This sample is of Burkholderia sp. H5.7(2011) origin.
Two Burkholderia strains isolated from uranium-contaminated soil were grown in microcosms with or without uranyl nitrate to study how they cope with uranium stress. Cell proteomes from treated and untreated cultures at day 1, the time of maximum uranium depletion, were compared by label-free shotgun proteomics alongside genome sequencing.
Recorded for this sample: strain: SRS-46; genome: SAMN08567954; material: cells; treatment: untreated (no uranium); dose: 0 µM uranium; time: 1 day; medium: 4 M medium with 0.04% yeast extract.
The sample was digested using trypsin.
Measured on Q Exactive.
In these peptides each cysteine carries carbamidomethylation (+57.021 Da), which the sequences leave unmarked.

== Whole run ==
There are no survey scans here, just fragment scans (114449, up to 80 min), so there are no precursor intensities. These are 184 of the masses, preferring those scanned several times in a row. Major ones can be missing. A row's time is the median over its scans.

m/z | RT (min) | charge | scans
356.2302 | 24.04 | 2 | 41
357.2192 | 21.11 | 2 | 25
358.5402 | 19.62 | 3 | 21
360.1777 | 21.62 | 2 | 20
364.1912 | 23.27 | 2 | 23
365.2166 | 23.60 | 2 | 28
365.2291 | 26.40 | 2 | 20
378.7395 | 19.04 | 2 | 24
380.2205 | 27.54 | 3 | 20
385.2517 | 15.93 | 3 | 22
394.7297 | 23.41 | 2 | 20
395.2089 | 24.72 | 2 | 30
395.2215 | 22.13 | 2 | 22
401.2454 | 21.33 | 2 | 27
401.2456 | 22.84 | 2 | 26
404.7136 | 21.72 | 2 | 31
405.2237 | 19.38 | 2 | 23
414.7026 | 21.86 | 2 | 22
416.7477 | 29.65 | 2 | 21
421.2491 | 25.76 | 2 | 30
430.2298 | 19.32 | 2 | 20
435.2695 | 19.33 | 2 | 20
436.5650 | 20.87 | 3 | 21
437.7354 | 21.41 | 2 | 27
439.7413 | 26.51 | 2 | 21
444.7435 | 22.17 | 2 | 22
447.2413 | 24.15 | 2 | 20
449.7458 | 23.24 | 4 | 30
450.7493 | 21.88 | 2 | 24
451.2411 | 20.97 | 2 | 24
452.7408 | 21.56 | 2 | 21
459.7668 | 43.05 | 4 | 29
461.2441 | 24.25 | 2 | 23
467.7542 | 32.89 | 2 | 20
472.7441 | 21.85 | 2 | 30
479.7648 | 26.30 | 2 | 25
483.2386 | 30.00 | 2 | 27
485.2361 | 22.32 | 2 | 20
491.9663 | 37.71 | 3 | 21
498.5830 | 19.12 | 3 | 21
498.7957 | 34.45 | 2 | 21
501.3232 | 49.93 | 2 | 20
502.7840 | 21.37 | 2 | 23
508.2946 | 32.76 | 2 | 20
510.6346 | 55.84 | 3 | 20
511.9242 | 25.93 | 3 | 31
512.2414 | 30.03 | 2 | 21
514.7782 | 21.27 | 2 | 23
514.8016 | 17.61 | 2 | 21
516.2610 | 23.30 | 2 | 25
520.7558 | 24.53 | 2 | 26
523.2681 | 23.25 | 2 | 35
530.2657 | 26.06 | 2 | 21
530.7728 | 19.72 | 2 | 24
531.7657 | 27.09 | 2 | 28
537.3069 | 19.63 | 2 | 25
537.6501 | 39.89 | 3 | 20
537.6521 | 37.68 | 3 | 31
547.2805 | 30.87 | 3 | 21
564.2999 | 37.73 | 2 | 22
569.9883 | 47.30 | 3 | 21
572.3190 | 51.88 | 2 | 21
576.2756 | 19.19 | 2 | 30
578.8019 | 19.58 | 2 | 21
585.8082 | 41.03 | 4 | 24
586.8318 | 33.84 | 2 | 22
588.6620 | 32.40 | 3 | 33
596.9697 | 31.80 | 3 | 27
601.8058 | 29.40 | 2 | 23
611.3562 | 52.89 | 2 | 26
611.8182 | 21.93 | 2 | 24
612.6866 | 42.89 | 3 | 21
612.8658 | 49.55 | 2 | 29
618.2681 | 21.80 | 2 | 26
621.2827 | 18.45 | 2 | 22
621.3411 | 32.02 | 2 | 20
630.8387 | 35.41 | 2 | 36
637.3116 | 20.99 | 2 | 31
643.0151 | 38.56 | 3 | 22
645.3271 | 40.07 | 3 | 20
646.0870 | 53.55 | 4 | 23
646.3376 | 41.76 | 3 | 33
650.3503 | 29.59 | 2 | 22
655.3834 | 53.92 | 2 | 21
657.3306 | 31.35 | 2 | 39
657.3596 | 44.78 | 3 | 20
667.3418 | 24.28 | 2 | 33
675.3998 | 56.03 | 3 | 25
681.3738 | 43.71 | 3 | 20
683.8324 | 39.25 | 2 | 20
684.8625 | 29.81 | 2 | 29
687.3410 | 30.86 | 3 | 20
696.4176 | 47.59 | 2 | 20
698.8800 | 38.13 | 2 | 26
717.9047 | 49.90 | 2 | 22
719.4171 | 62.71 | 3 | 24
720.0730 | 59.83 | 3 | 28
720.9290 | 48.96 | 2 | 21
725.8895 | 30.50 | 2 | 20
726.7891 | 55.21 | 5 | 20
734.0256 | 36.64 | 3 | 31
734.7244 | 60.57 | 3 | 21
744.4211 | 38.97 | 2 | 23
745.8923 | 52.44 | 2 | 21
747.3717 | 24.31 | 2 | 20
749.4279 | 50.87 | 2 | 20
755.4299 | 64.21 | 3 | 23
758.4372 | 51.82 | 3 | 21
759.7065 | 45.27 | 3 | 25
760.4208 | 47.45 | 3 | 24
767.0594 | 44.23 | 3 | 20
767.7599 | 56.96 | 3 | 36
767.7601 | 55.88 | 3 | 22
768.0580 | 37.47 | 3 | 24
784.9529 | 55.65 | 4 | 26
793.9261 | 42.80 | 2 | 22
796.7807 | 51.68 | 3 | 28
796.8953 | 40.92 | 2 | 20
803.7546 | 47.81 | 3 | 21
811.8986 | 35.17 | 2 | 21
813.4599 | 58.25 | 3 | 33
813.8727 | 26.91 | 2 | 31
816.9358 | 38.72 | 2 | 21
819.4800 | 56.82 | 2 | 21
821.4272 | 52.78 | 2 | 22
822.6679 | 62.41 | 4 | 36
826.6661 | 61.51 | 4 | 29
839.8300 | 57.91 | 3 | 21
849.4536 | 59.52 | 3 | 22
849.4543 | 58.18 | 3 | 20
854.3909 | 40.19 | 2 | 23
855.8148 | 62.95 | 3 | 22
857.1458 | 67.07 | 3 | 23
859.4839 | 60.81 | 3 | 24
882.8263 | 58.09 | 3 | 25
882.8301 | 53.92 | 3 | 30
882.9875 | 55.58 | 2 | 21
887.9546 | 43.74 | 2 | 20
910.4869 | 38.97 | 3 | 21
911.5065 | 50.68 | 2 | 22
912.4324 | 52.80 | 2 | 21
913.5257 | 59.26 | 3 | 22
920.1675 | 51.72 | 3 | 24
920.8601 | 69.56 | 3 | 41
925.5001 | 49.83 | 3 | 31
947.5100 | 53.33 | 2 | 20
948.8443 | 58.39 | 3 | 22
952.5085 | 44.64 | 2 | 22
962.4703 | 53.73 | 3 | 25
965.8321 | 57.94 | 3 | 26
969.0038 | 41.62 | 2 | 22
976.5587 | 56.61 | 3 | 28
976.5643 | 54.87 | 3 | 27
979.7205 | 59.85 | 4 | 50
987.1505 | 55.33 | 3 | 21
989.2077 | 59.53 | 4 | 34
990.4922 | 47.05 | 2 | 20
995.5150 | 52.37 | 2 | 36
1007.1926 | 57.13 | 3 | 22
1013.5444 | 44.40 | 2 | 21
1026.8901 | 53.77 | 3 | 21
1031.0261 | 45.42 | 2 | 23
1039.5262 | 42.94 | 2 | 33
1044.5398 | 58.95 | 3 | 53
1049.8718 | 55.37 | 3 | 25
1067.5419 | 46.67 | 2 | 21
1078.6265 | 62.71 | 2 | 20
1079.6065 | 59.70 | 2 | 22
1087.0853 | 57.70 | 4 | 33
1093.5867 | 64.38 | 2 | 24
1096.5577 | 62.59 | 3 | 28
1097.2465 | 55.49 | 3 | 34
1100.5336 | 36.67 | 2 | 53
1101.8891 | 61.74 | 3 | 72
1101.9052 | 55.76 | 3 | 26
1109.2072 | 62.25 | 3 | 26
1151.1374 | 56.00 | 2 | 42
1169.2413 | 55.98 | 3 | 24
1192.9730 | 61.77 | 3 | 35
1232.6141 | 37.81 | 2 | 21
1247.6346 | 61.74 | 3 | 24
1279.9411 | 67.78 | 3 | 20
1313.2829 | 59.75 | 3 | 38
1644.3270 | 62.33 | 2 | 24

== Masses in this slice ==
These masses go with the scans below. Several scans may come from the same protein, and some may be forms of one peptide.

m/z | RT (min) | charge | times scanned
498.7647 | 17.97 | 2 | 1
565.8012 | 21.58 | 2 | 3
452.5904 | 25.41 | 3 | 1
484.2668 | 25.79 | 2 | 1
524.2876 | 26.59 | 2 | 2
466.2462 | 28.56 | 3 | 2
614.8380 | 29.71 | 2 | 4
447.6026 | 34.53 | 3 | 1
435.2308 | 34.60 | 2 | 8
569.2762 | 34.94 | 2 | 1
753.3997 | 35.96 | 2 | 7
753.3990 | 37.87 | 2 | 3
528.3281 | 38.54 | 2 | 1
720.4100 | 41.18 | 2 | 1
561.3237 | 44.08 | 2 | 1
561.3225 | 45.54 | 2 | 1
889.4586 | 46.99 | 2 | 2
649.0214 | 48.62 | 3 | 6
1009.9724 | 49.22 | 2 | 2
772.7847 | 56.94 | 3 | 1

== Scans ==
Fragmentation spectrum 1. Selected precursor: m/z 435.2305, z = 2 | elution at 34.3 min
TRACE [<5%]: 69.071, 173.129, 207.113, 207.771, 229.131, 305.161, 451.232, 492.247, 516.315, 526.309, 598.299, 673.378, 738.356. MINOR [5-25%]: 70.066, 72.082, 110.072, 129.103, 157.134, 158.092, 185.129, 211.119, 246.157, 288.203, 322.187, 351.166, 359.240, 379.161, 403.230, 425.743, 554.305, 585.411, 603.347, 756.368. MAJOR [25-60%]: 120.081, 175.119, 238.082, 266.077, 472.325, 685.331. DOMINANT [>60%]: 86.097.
Shortlist:
* IASFEFR: likely, 80%
* LASFEFR: unlikely, 15%
Matched peaks under the best match:
ion	m/z
immonium L/I	86.097
immonium F	120.081
y5	685.331
y1	175.119
a2	157.134
y6	756.368
b2	185.129
y2	322.187
y1-NH3	158.092
y4	598.299
y3	451.232
y6-H2O	738.356
y2-NH3	305.161

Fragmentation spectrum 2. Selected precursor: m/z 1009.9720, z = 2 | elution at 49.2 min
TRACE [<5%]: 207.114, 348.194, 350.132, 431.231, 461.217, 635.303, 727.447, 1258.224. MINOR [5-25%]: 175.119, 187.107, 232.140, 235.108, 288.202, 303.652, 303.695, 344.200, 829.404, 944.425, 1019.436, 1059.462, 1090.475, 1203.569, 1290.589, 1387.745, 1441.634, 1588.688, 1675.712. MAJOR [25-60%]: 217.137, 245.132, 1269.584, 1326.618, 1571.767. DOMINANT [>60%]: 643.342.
Shortlist:
* MLVSFDGPVDEADPEELR: confident, 98%
Matched peaks:
ion	m/z
y5	643.342
b2	245.132
y12	1326.618
a2	217.137
y11	1269.584
y13	1441.634
y15	1675.712
b3	344.200
y7	829.404
y1	175.119
VS internal	187.107
y2	288.202
y14	1588.688
b4	431.231
y11²⁺	635.303
SFD internal	350.132
Likely co-fragmented peptide: YALTPALSLAGSYTYTDGR/2 at m/z 1010.51, with y2 232.140, b2 235.108, b3 348.194, y9 1019.436, y10 1090.475, y11 1203.569, y12 1290.589, y15 1571.767

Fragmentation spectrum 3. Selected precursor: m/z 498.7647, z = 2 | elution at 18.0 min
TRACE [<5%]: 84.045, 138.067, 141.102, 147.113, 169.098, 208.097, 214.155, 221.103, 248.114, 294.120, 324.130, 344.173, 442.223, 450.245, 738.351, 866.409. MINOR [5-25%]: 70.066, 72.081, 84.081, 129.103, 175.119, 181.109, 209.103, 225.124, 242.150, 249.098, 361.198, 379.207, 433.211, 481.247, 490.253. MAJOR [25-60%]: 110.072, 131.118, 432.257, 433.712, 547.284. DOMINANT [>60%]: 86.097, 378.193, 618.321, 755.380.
Shortlist:
* LQHADGSIR: confident, 99%
Matched peaks:
ion	m/z
y7²⁺	378.193
y7	755.380
y6	618.321
immonium L/I	86.097
immonium H	110.072
y5	547.284
y4	432.257
y8-NH3²⁺	433.712
y1	175.119
b3	379.207
b2	242.150
b2-NH3	225.124
HA internal	209.103
parent-NH3²⁺	490.253
HA-CO internal	181.109
b3-H2O	361.198
y8-NH3	866.409
b4	450.245
HAD internal	324.130
a2	214.155
y8²⁺	442.223
y7-NH3	738.351
immonium Q-NH3	84.045

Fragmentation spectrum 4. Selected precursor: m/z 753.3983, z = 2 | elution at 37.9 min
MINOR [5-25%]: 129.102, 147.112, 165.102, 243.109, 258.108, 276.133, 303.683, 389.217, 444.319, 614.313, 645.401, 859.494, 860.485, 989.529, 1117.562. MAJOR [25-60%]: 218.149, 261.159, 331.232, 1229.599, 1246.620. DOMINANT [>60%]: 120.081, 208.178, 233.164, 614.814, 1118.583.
Shortlist:
* IFQEENTEAILAK: confident, 99%
Matched peaks:
ion	m/z
a2	233.164
immonium F	120.081
y11-NH3²⁺	614.814
y3	331.232
y2	218.149
b2	261.159
y1	147.112
y4	444.319
y10	1117.562
y8	859.494
FQ internal	276.133
b3	389.217
y11-H2O²⁺	614.313
QE internal	258.108
y1-H2O	129.102

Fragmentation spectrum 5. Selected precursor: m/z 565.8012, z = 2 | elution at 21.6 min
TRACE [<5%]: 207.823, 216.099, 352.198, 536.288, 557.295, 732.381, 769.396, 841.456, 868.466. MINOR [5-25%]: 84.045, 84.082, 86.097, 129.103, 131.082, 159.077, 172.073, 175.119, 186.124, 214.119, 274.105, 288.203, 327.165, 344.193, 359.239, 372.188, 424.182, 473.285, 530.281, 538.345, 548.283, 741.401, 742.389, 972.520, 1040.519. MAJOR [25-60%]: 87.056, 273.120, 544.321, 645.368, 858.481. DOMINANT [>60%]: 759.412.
Shortlist:
* TGNVNTANAIR: confident, 99%
Matched peaks:
ion	m/z
y7	759.412
b3	273.120
y6	645.368
immonium N	87.056
y5	544.321
y8	858.481
y1	175.119
b2	159.077
NV-CO internal	186.124
y7-NH3	742.389
y4	473.285
a4	344.193
y2	288.203
immonium L/I	86.097
y7-H2O	741.401
b4	372.188
a2	131.082
NV internal	214.119
y9	972.520
GN internal	172.073
y3	359.239
NT internal	216.099
y8-NH3	841.456

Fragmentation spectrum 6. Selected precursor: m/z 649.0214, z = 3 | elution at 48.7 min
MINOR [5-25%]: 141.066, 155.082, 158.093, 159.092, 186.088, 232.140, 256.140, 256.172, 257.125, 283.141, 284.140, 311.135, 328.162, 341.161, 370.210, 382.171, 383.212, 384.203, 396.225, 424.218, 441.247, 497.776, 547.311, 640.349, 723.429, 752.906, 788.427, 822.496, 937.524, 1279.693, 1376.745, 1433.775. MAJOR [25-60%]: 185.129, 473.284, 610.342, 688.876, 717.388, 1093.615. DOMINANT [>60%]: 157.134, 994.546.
Shortlist:
* AIANAAGPWVGDVLHGALGR: confident, 99%
Matched peaks:
ion	m/z
y10	994.546
a2	157.134
y11	1093.615
b2	185.129
y14²⁺	717.388
y13²⁺	688.876
y5	473.284
y6	610.342
ANA internal	257.125
AN internal	186.088
y7	723.429
PW internal	284.140
y8	822.496
GPW internal	341.161
y15²⁺	752.906
y9	937.524
y11²⁺	547.311
y12	1279.693
y10²⁺	497.776
b5	441.247
ANAA internal	328.162
y13	1376.745
immonium W	159.092
y14	1433.775
b5-NH3	424.218
y12²⁺	640.349
GP internal	155.082
y2	232.140
b4	370.210
y1-NH3	158.093
y16²⁺	788.427

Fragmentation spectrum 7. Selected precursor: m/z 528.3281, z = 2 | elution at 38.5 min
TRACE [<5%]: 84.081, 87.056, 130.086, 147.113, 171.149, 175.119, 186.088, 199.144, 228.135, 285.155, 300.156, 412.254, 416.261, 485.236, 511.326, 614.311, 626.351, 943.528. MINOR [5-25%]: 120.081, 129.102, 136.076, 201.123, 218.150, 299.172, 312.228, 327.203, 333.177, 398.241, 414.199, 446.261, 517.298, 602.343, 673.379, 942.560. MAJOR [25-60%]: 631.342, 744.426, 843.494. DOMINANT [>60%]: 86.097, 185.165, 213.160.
Shortlist:
* LVVLNALDAK: confident, 99%
Matched peaks:
ion	m/z
a2	185.165
immonium L/I	86.097
b2	213.160
y8	843.494
y7	744.426
y6	631.342
y2	218.150
y3	333.177
VLNA internal	398.241
y5	517.298
b3	312.228
LNA internal	299.172
y4	446.261
y1-H2O	129.102
NALD internal	414.199
y9	942.560
y2-NH3	201.123
VLN internal	327.203
y1	147.113
immonium K-NH3	84.081
LN internal	228.135
NA internal	186.088
VV-CO internal	171.149
y6-NH3	614.311
VV internal	199.144
ALD internal	300.156
LNAL internal	412.254
immonium N	87.056
y1-NH3	130.086

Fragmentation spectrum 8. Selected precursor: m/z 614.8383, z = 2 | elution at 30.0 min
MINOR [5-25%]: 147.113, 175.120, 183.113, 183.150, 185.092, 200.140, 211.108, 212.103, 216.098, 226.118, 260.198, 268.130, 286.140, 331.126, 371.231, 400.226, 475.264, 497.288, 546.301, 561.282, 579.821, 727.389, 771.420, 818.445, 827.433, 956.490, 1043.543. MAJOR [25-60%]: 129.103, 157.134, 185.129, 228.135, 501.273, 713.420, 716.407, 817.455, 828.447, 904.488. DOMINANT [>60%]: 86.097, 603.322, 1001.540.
Shortlist:
* LASQDPNIELK at M+1: confident, 99%
Matched peaks:
ion	m/z
immonium L/I	86.097
y6	713.420
y1-H2O	129.103
a2	157.134
b2	185.129
y7	828.447
y9	1043.543
b4	400.226
y1	147.113
SQD internal	331.126
y2	260.198
y3-H2O	371.231

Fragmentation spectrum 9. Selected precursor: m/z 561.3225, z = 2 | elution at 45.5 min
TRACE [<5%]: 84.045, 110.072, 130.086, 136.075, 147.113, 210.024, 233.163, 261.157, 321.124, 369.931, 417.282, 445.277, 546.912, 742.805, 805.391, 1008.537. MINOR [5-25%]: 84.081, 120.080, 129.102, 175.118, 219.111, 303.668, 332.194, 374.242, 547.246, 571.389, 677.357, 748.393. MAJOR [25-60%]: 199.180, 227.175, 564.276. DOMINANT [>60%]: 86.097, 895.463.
Shortlist:
* IIFAIPYER: confident, 99%
Matched peaks:
ion	m/z
immonium L/I	86.097
y7	895.463
a2	199.180
y4	564.276
b2	227.175
y6	748.393
y1	175.118
immonium F	120.080
y4-NH3	547.246
y5	677.357
FA internal	219.111
IFA internal	332.194
b3	374.242
y8	1008.537
b4	445.277
IF-CO internal	233.163
a4	417.282
immonium Y	136.075
IF internal	261.157
immonium E-H2O	84.045

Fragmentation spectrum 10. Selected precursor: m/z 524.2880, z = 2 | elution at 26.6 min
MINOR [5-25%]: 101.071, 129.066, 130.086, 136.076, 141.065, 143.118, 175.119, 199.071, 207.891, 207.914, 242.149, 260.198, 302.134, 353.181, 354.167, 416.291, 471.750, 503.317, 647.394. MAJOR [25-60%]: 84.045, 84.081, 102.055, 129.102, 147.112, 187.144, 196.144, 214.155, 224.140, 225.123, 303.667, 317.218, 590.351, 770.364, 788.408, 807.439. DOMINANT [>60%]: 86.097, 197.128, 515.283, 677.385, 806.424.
Shortlist:
* QLESSSVGLK: confident, 99%
Matched peaks:
ion	m/z
parent-H2O²⁺	515.283
immonium L/I	86.097
y8	806.424
y7	677.385
y3	317.218
a2	214.155
immonium E	102.055
y1	147.112
y1-H2O	129.102
y6	590.351
immonium E-H2O	84.045
b2-NH3	225.123
b2-H2O	224.140
b8-H2O	770.364
y8-H2O	788.408
immonium K-NH3	84.081
b2	242.149
a1	101.071
y5	503.317
y1-NH3	130.086
b3-H2O	353.181
y2	260.198
b3-NH3	354.167
y4	416.291

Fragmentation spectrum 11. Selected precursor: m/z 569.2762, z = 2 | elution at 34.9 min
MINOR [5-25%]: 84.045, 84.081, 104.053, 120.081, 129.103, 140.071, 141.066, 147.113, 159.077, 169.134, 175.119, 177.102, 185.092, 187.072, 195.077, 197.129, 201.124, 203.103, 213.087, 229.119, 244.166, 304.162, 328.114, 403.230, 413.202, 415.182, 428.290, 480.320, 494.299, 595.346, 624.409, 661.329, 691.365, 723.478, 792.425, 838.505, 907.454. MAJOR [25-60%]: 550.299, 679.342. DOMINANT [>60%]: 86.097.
Shortlist:
* ETDLEFVER: confident, 99%
Matched peaks:
ion	m/z
immonium L/I	86.097
y5	679.342
y4	550.299
y1	175.119
y7	907.454
DL-CO internal	201.124
y6	792.425
DL internal	229.119
y3	403.230
immonium F	120.081
y2	304.162
immonium E-H2O	84.045
y5-H2O	661.329
b3-H2O	328.114
a2	203.103
b2-H2O	213.087

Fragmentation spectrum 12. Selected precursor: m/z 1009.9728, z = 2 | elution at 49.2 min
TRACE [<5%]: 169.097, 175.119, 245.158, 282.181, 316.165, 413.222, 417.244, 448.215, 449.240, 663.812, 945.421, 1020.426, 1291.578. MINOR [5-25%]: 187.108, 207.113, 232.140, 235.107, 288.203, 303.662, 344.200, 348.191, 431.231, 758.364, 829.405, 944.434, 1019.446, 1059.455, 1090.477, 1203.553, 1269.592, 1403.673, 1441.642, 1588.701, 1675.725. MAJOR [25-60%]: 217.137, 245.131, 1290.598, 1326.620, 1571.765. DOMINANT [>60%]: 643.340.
Same precursor as scan 2 and at about the same time. Recurring here: that scan's y2, y5, y7, y11, y12, y13, y14 and y15.
Shortlist:
* MLVSFDGPVDEADPEELR: confident, 98%
Matched peaks:
ion	m/z
y5	643.340
b2	245.131
y12	1326.620
a2	217.137
y11	1269.592
y13	1441.642
b3	344.200
y7	829.405
y2	288.203
y15	1675.725
b4	431.231
y6	758.364
y14	1588.701
VS internal	187.108
VS-H2O internal	169.097
y1	175.119
y3	417.244
b4-H2O	413.222
y12²⁺	663.812
Likely co-fragmented peptide: YALTPALSLAGSYTYTDGR/2 at m/z 1010.51, with y2 232.140, b2 235.107, b3 348.191, y4 448.215, b4 449.240, y9 1019.446, y10 1090.477, y12 1290.598, y13 1403.673, y15 1571.765

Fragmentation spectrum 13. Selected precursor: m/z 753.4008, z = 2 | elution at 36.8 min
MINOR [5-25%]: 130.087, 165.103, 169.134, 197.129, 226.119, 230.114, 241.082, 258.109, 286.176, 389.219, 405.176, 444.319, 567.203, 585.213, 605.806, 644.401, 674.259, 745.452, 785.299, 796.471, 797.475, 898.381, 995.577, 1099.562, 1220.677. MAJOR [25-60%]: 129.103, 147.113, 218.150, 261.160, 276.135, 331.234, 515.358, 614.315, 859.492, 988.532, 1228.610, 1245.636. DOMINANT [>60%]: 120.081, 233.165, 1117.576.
Same precursor as scan 4. Recurring here: that scan's b2, b3, y1, y2, y3, y4, y8 and y10.
Shortlist:
* IFQEENTEAILAK: confident, 99%
Matched peaks:
ion	m/z
immonium F	120.081
a2	233.165
y10	1117.576
y3	331.234
y11-H2O²⁺	614.315
y9	988.532
y2	218.150
b2	261.160
FQ internal	276.135
y8	859.492
y1	147.113
y5	515.358
y11	1245.636
y1-H2O	129.103
y11-NH3	1228.610
b3	389.219
y4	444.319
y7	745.452
QE internal	258.109
y6	644.401
y1-NH3	130.087
FQE internal	405.176
y10-H2O	1099.562
QE-CO internal	230.114

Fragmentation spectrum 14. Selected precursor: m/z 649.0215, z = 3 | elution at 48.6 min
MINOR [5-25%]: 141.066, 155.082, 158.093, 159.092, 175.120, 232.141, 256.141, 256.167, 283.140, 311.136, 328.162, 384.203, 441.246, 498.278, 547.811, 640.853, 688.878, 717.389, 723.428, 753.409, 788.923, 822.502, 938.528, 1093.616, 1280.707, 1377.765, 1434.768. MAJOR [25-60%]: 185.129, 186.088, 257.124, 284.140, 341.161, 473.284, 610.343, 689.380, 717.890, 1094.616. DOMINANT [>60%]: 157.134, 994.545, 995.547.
Same precursor as scan 6 and at about the same time. The peaks in common include that scan's y5, y6, y7, y8, y10, y11, y13²⁺ and y14²⁺.
Shortlist:
* AIANAAGPWVGDVLHGALGR: confident, 99%
Matched peaks:
ion	m/z
a2	157.134
y10	994.545
b2	185.129
y5	473.284
y6	610.343
ANA internal	257.124
AN internal	186.088
GPW internal	341.161
PW internal	284.140
y11	1093.616
y7	723.428
immonium W	159.092
y8	822.502
ANAA internal	328.162
GP internal	155.082
b5	441.246
y14²⁺	717.389
y13²⁺	688.878
y1	175.120
y1-NH3	158.093
b3	256.167
y2	232.141

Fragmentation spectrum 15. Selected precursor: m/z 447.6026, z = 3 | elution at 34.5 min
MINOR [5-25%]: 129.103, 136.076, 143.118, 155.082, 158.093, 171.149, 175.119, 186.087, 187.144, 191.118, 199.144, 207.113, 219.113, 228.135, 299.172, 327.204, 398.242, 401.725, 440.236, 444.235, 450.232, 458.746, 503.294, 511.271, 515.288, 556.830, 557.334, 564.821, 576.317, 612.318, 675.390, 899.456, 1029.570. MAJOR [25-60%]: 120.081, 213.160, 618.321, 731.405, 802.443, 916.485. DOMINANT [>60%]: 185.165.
Compared with scan 7, this peptide measures about 285.14 Da heavier. Shared peaks include that scan's b2. Moved by the same mass: that scan's y2 to 503.294 (y4 here), y3 to 618.321 (y5 here), y4 to 731.405 (y6 here), y5 to 802.443 (y7 here), y6 to 916.485 (y8 here).
Shortlist:
* LVVLNALDAKER: confident, 99%
Matched peaks:
ion	m/z
a2	185.165
y8	916.485
b2	213.160
y5	618.321
y6	731.405
y7	802.443
y4	503.294
y1	175.119
y8²⁺	458.746
y9²⁺	515.288
y10²⁺	564.821
LNA internal	299.172
LN internal	228.135
y9	1029.570
y8-NH3	899.456
y1-NH3	158.093
VV-CO internal	171.149
VLN internal	327.204
y7²⁺	401.725
NA internal	186.087
VV internal	199.144
y8-NH3²⁺	450.232
VLNA internal	398.242

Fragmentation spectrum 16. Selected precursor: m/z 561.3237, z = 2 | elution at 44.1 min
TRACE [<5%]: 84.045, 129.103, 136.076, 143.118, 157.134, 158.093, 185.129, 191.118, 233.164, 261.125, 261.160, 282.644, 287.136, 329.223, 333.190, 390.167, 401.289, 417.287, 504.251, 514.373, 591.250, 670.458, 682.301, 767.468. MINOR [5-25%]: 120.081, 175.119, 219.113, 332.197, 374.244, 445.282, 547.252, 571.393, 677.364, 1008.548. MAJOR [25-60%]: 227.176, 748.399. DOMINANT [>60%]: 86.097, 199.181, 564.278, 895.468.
The same precursor as scan 9. The peaks in common include scan 9's b3, b4, y1, y4, y5, y6, y7 and y8.
Shortlist:
* IIFAIPYER: confident, 99%
Matched peaks:
ion	m/z
y7	895.468
immonium L/I	86.097
a2	199.181
y4	564.278
b2	227.176
y6	748.399
y5	677.364
y1	175.119
y4-NH3	547.252
FA internal	219.113
immonium F	120.081
IFA internal	332.197
b3	374.244
b4	445.282
y8	1008.548
FA-CO internal	191.118
a4	417.287
AI-CO internal	157.134
IF internal	261.160
IF-CO internal	233.164
y4²⁺	282.644
AI internal	185.129
PYE internal	390.167
y2-NH3	287.136
immonium E-H2O	84.045
y1-NH3	158.093
immonium Y	136.076
PY internal	261.125
Likely co-fragmented peptide: LLDQGQAGDNVGILLR/3 at m/z 561.31, with y3 401.289, y4 514.373, y5 571.393, y6 670.458

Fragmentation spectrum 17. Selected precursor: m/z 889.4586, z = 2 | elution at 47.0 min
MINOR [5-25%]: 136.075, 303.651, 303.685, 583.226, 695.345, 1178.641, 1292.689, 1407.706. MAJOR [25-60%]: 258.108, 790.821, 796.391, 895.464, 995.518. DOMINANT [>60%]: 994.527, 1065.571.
Shortlist:
* GEALDNLAVVTSFQASR: confident, 99%
Matched peaks:
ion	m/z
y10	1065.571
y9	994.527
y8	895.464
y7	796.391
b3	258.108
y13	1407.706
b6-NH3	583.226
y6	695.345
y11	1178.641
y12	1292.689

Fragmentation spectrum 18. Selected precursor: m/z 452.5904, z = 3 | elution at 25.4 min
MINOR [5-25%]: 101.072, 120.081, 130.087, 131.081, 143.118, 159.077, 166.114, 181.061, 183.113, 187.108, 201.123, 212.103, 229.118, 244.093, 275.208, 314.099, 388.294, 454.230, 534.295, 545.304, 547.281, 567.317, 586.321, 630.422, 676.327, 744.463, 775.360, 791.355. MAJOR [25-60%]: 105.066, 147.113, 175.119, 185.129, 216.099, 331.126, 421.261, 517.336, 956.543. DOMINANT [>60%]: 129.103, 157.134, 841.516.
Shortlist:
* LASQDPNIELKK: confident, 99%
Matched peaks:
ion	m/z
y1-H2O	129.103
y7	841.516
a2	157.134
y8	956.543
SQ internal	216.099
y7²⁺	421.261
b2	185.129
SQD internal	331.126
y1	147.113
y4	517.336
immonium Q	101.072
y1-NH3	130.087
PN internal	212.103
y3	388.294
y5	630.422
y10²⁺	586.321
y6	744.463
QD internal	244.093
y2	275.208
AS internal	159.077
PNIE internal	454.230
y9-NH3²⁺	534.295
PNIEL internal	567.317
AS-CO internal	131.081

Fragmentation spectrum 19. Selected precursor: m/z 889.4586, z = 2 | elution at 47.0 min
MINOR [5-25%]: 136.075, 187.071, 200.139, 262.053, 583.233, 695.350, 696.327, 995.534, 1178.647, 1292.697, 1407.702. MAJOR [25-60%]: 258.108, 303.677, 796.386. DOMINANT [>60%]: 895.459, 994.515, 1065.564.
Same precursor as scan 17 and at about the same time. Shared peaks include that scan's y6, y7, y8, y9, y10, y11, y12 and y13.
Shortlist:
* GEALDNLAVVTSFQASR: confident, 99%
Matched peaks:
ion	m/z
y10	1065.564
y8	895.459
y9	994.515
y7	796.386
b3	258.108
y6	695.350
b6-NH3	583.233
y13	1407.702
y12	1292.697
y11	1178.647
b2	187.071
b7-NH3	696.327

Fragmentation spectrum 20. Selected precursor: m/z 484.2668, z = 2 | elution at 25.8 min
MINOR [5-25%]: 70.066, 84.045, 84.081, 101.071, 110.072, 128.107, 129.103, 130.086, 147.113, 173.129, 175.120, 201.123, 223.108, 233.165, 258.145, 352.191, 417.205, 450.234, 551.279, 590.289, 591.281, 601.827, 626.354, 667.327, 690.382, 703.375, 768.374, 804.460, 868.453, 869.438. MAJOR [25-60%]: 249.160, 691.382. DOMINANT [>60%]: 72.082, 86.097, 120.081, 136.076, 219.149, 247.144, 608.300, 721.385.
Shortlist:
* VFIGTSTSR: confident, 99%
Matched peaks:
ion	m/z
y6	608.300
a2	219.149
immonium L/I	86.097
y7	721.385
immonium V	72.082
immonium F	120.081
b2	247.144
y1	175.120
y5	551.279
y8	868.453
y6-H2O	590.289
y7-H2O	703.375
y4	450.234
y7-H2O²⁺	352.191

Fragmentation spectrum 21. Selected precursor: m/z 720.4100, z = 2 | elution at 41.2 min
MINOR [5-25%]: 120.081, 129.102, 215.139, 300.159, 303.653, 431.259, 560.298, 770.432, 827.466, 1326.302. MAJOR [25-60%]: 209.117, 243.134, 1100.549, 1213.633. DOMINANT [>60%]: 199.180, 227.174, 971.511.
Shortlist:
* LLIEGSGPIEINGK: confident, 99%
Matched peaks:
ion	m/z
b2	227.174
a2	199.180
y10	971.511
y11	1100.549
y12	1213.633
IE internal	243.134
y8	827.466
y1-H2O	129.102
y4	431.259
y7	770.432
y5	560.298
IE-CO internal	215.139

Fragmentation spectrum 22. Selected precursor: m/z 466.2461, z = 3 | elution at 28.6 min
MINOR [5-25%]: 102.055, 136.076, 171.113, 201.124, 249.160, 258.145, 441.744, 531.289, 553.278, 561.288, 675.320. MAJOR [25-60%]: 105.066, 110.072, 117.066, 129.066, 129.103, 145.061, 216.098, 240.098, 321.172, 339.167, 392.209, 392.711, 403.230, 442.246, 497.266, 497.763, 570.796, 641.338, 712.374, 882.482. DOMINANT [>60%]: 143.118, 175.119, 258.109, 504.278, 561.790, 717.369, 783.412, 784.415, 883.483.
Shortlist:
* KGAEEVWLHAEK: possible, 60%
Matched peaks:
ion	m/z
y6	783.412
GAE internal	258.109
GAE-H2O internal	240.098
immonium H	110.072
y7	882.482
y1-H2O	129.103
y6²⁺ isotope	392.711
y6²⁺	392.209
y2-H2O	258.145
immonium E	102.055
y7²⁺	441.744
b10²⁺	561.288

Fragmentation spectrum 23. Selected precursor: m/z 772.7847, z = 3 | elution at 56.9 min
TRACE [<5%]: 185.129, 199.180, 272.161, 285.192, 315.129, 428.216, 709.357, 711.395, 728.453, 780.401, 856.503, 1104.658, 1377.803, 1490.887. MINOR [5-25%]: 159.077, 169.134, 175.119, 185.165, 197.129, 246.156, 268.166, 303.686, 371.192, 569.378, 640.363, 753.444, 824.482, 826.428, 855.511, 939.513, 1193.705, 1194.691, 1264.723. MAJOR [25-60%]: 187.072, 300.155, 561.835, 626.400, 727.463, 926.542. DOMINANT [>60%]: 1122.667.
Shortlist:
* DALAGADLVLLAAPVAQTGPLLAR: confident, 99%
Matched peaks:
ion	m/z
y11	1122.667
b3	300.155
y9	926.542
y6	626.400
b2	187.072
y11²⁺	561.835
y8	855.511
b9	826.428
y12	1193.705
PV-CO internal	169.134
PV internal	197.129
a2	159.077
y13	1264.723
b13	1194.691
b4	371.192
b10	939.513
APV internal	268.166
y1	175.119
y2	246.156
y5	569.378
y11-H2O	1104.658
b8-H2O	709.357
AL internal	185.129
AGAD internal	315.129
b5	428.216
y15	1490.887
a3	272.161
y5²⁺	285.192
y14	1377.803

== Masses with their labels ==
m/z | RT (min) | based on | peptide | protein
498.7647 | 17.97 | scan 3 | LQHADGSIR | a variant or close relative of Glycerol-3-phosphate dehydrogenase (A0AB73FRJ0)
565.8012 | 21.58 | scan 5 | TGNVNTANAIR | tssI
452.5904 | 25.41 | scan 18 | LASQDPNIELKK | tssI
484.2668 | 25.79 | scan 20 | VFIGTSTSR | tssI
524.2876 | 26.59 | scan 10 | QLESSSVGLK | tssI
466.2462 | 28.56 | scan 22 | KGAEEVWLHAEK (uncertain) | a variant or close relative of tssI, if the peptide is right
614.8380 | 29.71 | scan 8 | LASQDPNIELK at M+1 | tssI
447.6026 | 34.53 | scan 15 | LVVLNALDAKER | Glycerol-3-phosphate dehydrogenase (A0AB73FRJ0)
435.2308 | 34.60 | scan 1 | IASFEFR (I or L uncertain) | tssI
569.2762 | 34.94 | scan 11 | ETDLEFVER | a variant or close relative of tssI
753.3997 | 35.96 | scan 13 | IFQEENTEAILAK | tssI
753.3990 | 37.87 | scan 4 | IFQEENTEAILAK | tssI
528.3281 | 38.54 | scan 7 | LVVLNALDAK | Glycerol-3-phosphate dehydrogenase (A0AB73FRJ0)
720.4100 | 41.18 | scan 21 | LLIEGSGPIEINGK | tssI
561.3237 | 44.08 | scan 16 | IIFAIPYER | Glycerol-3-phosphate dehydrogenase (A0AB73FRJ0)
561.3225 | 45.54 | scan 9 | IIFAIPYER | Glycerol-3-phosphate dehydrogenase (A0AB73FRJ0)
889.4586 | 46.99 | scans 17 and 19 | GEALDNLAVVTSFQASR | tssI
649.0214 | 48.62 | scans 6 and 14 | AIANAAGPWVGDVLHGALGR | Glycerol-3-phosphate dehydrogenase (A0AB73FRJ0)
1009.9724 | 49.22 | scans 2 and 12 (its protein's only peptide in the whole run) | MLVSFDGPVDEADPEELR | Uncharacterized protein (A0A107AXG0) (rests on one peptide)
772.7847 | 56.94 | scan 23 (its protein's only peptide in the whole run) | DALAGADLVLLAAPVAQTGPLLAR | prephenate dehydrogenase (A0A2S8IMZ9) (rests on one peptide)

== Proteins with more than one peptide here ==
- Scans 1, 4, 5, 8, 10, 11, 13, 17, 18, 19, 20 and 21: 10 peptides of Type VI secretion system tip protein VgrG (tssI, A0AAX2RLU1, Burkholderia cepacia) or of its close relatives. Scan 22 may belong here too.
- Scans 3, 6, 7, 9, 14, 15 and 16: 5 peptides of Glycerol-3-phosphate dehydrogenase (WJ53_20240, A0AB73FRJ0, Burkholderia ubonensis) or of its close relatives.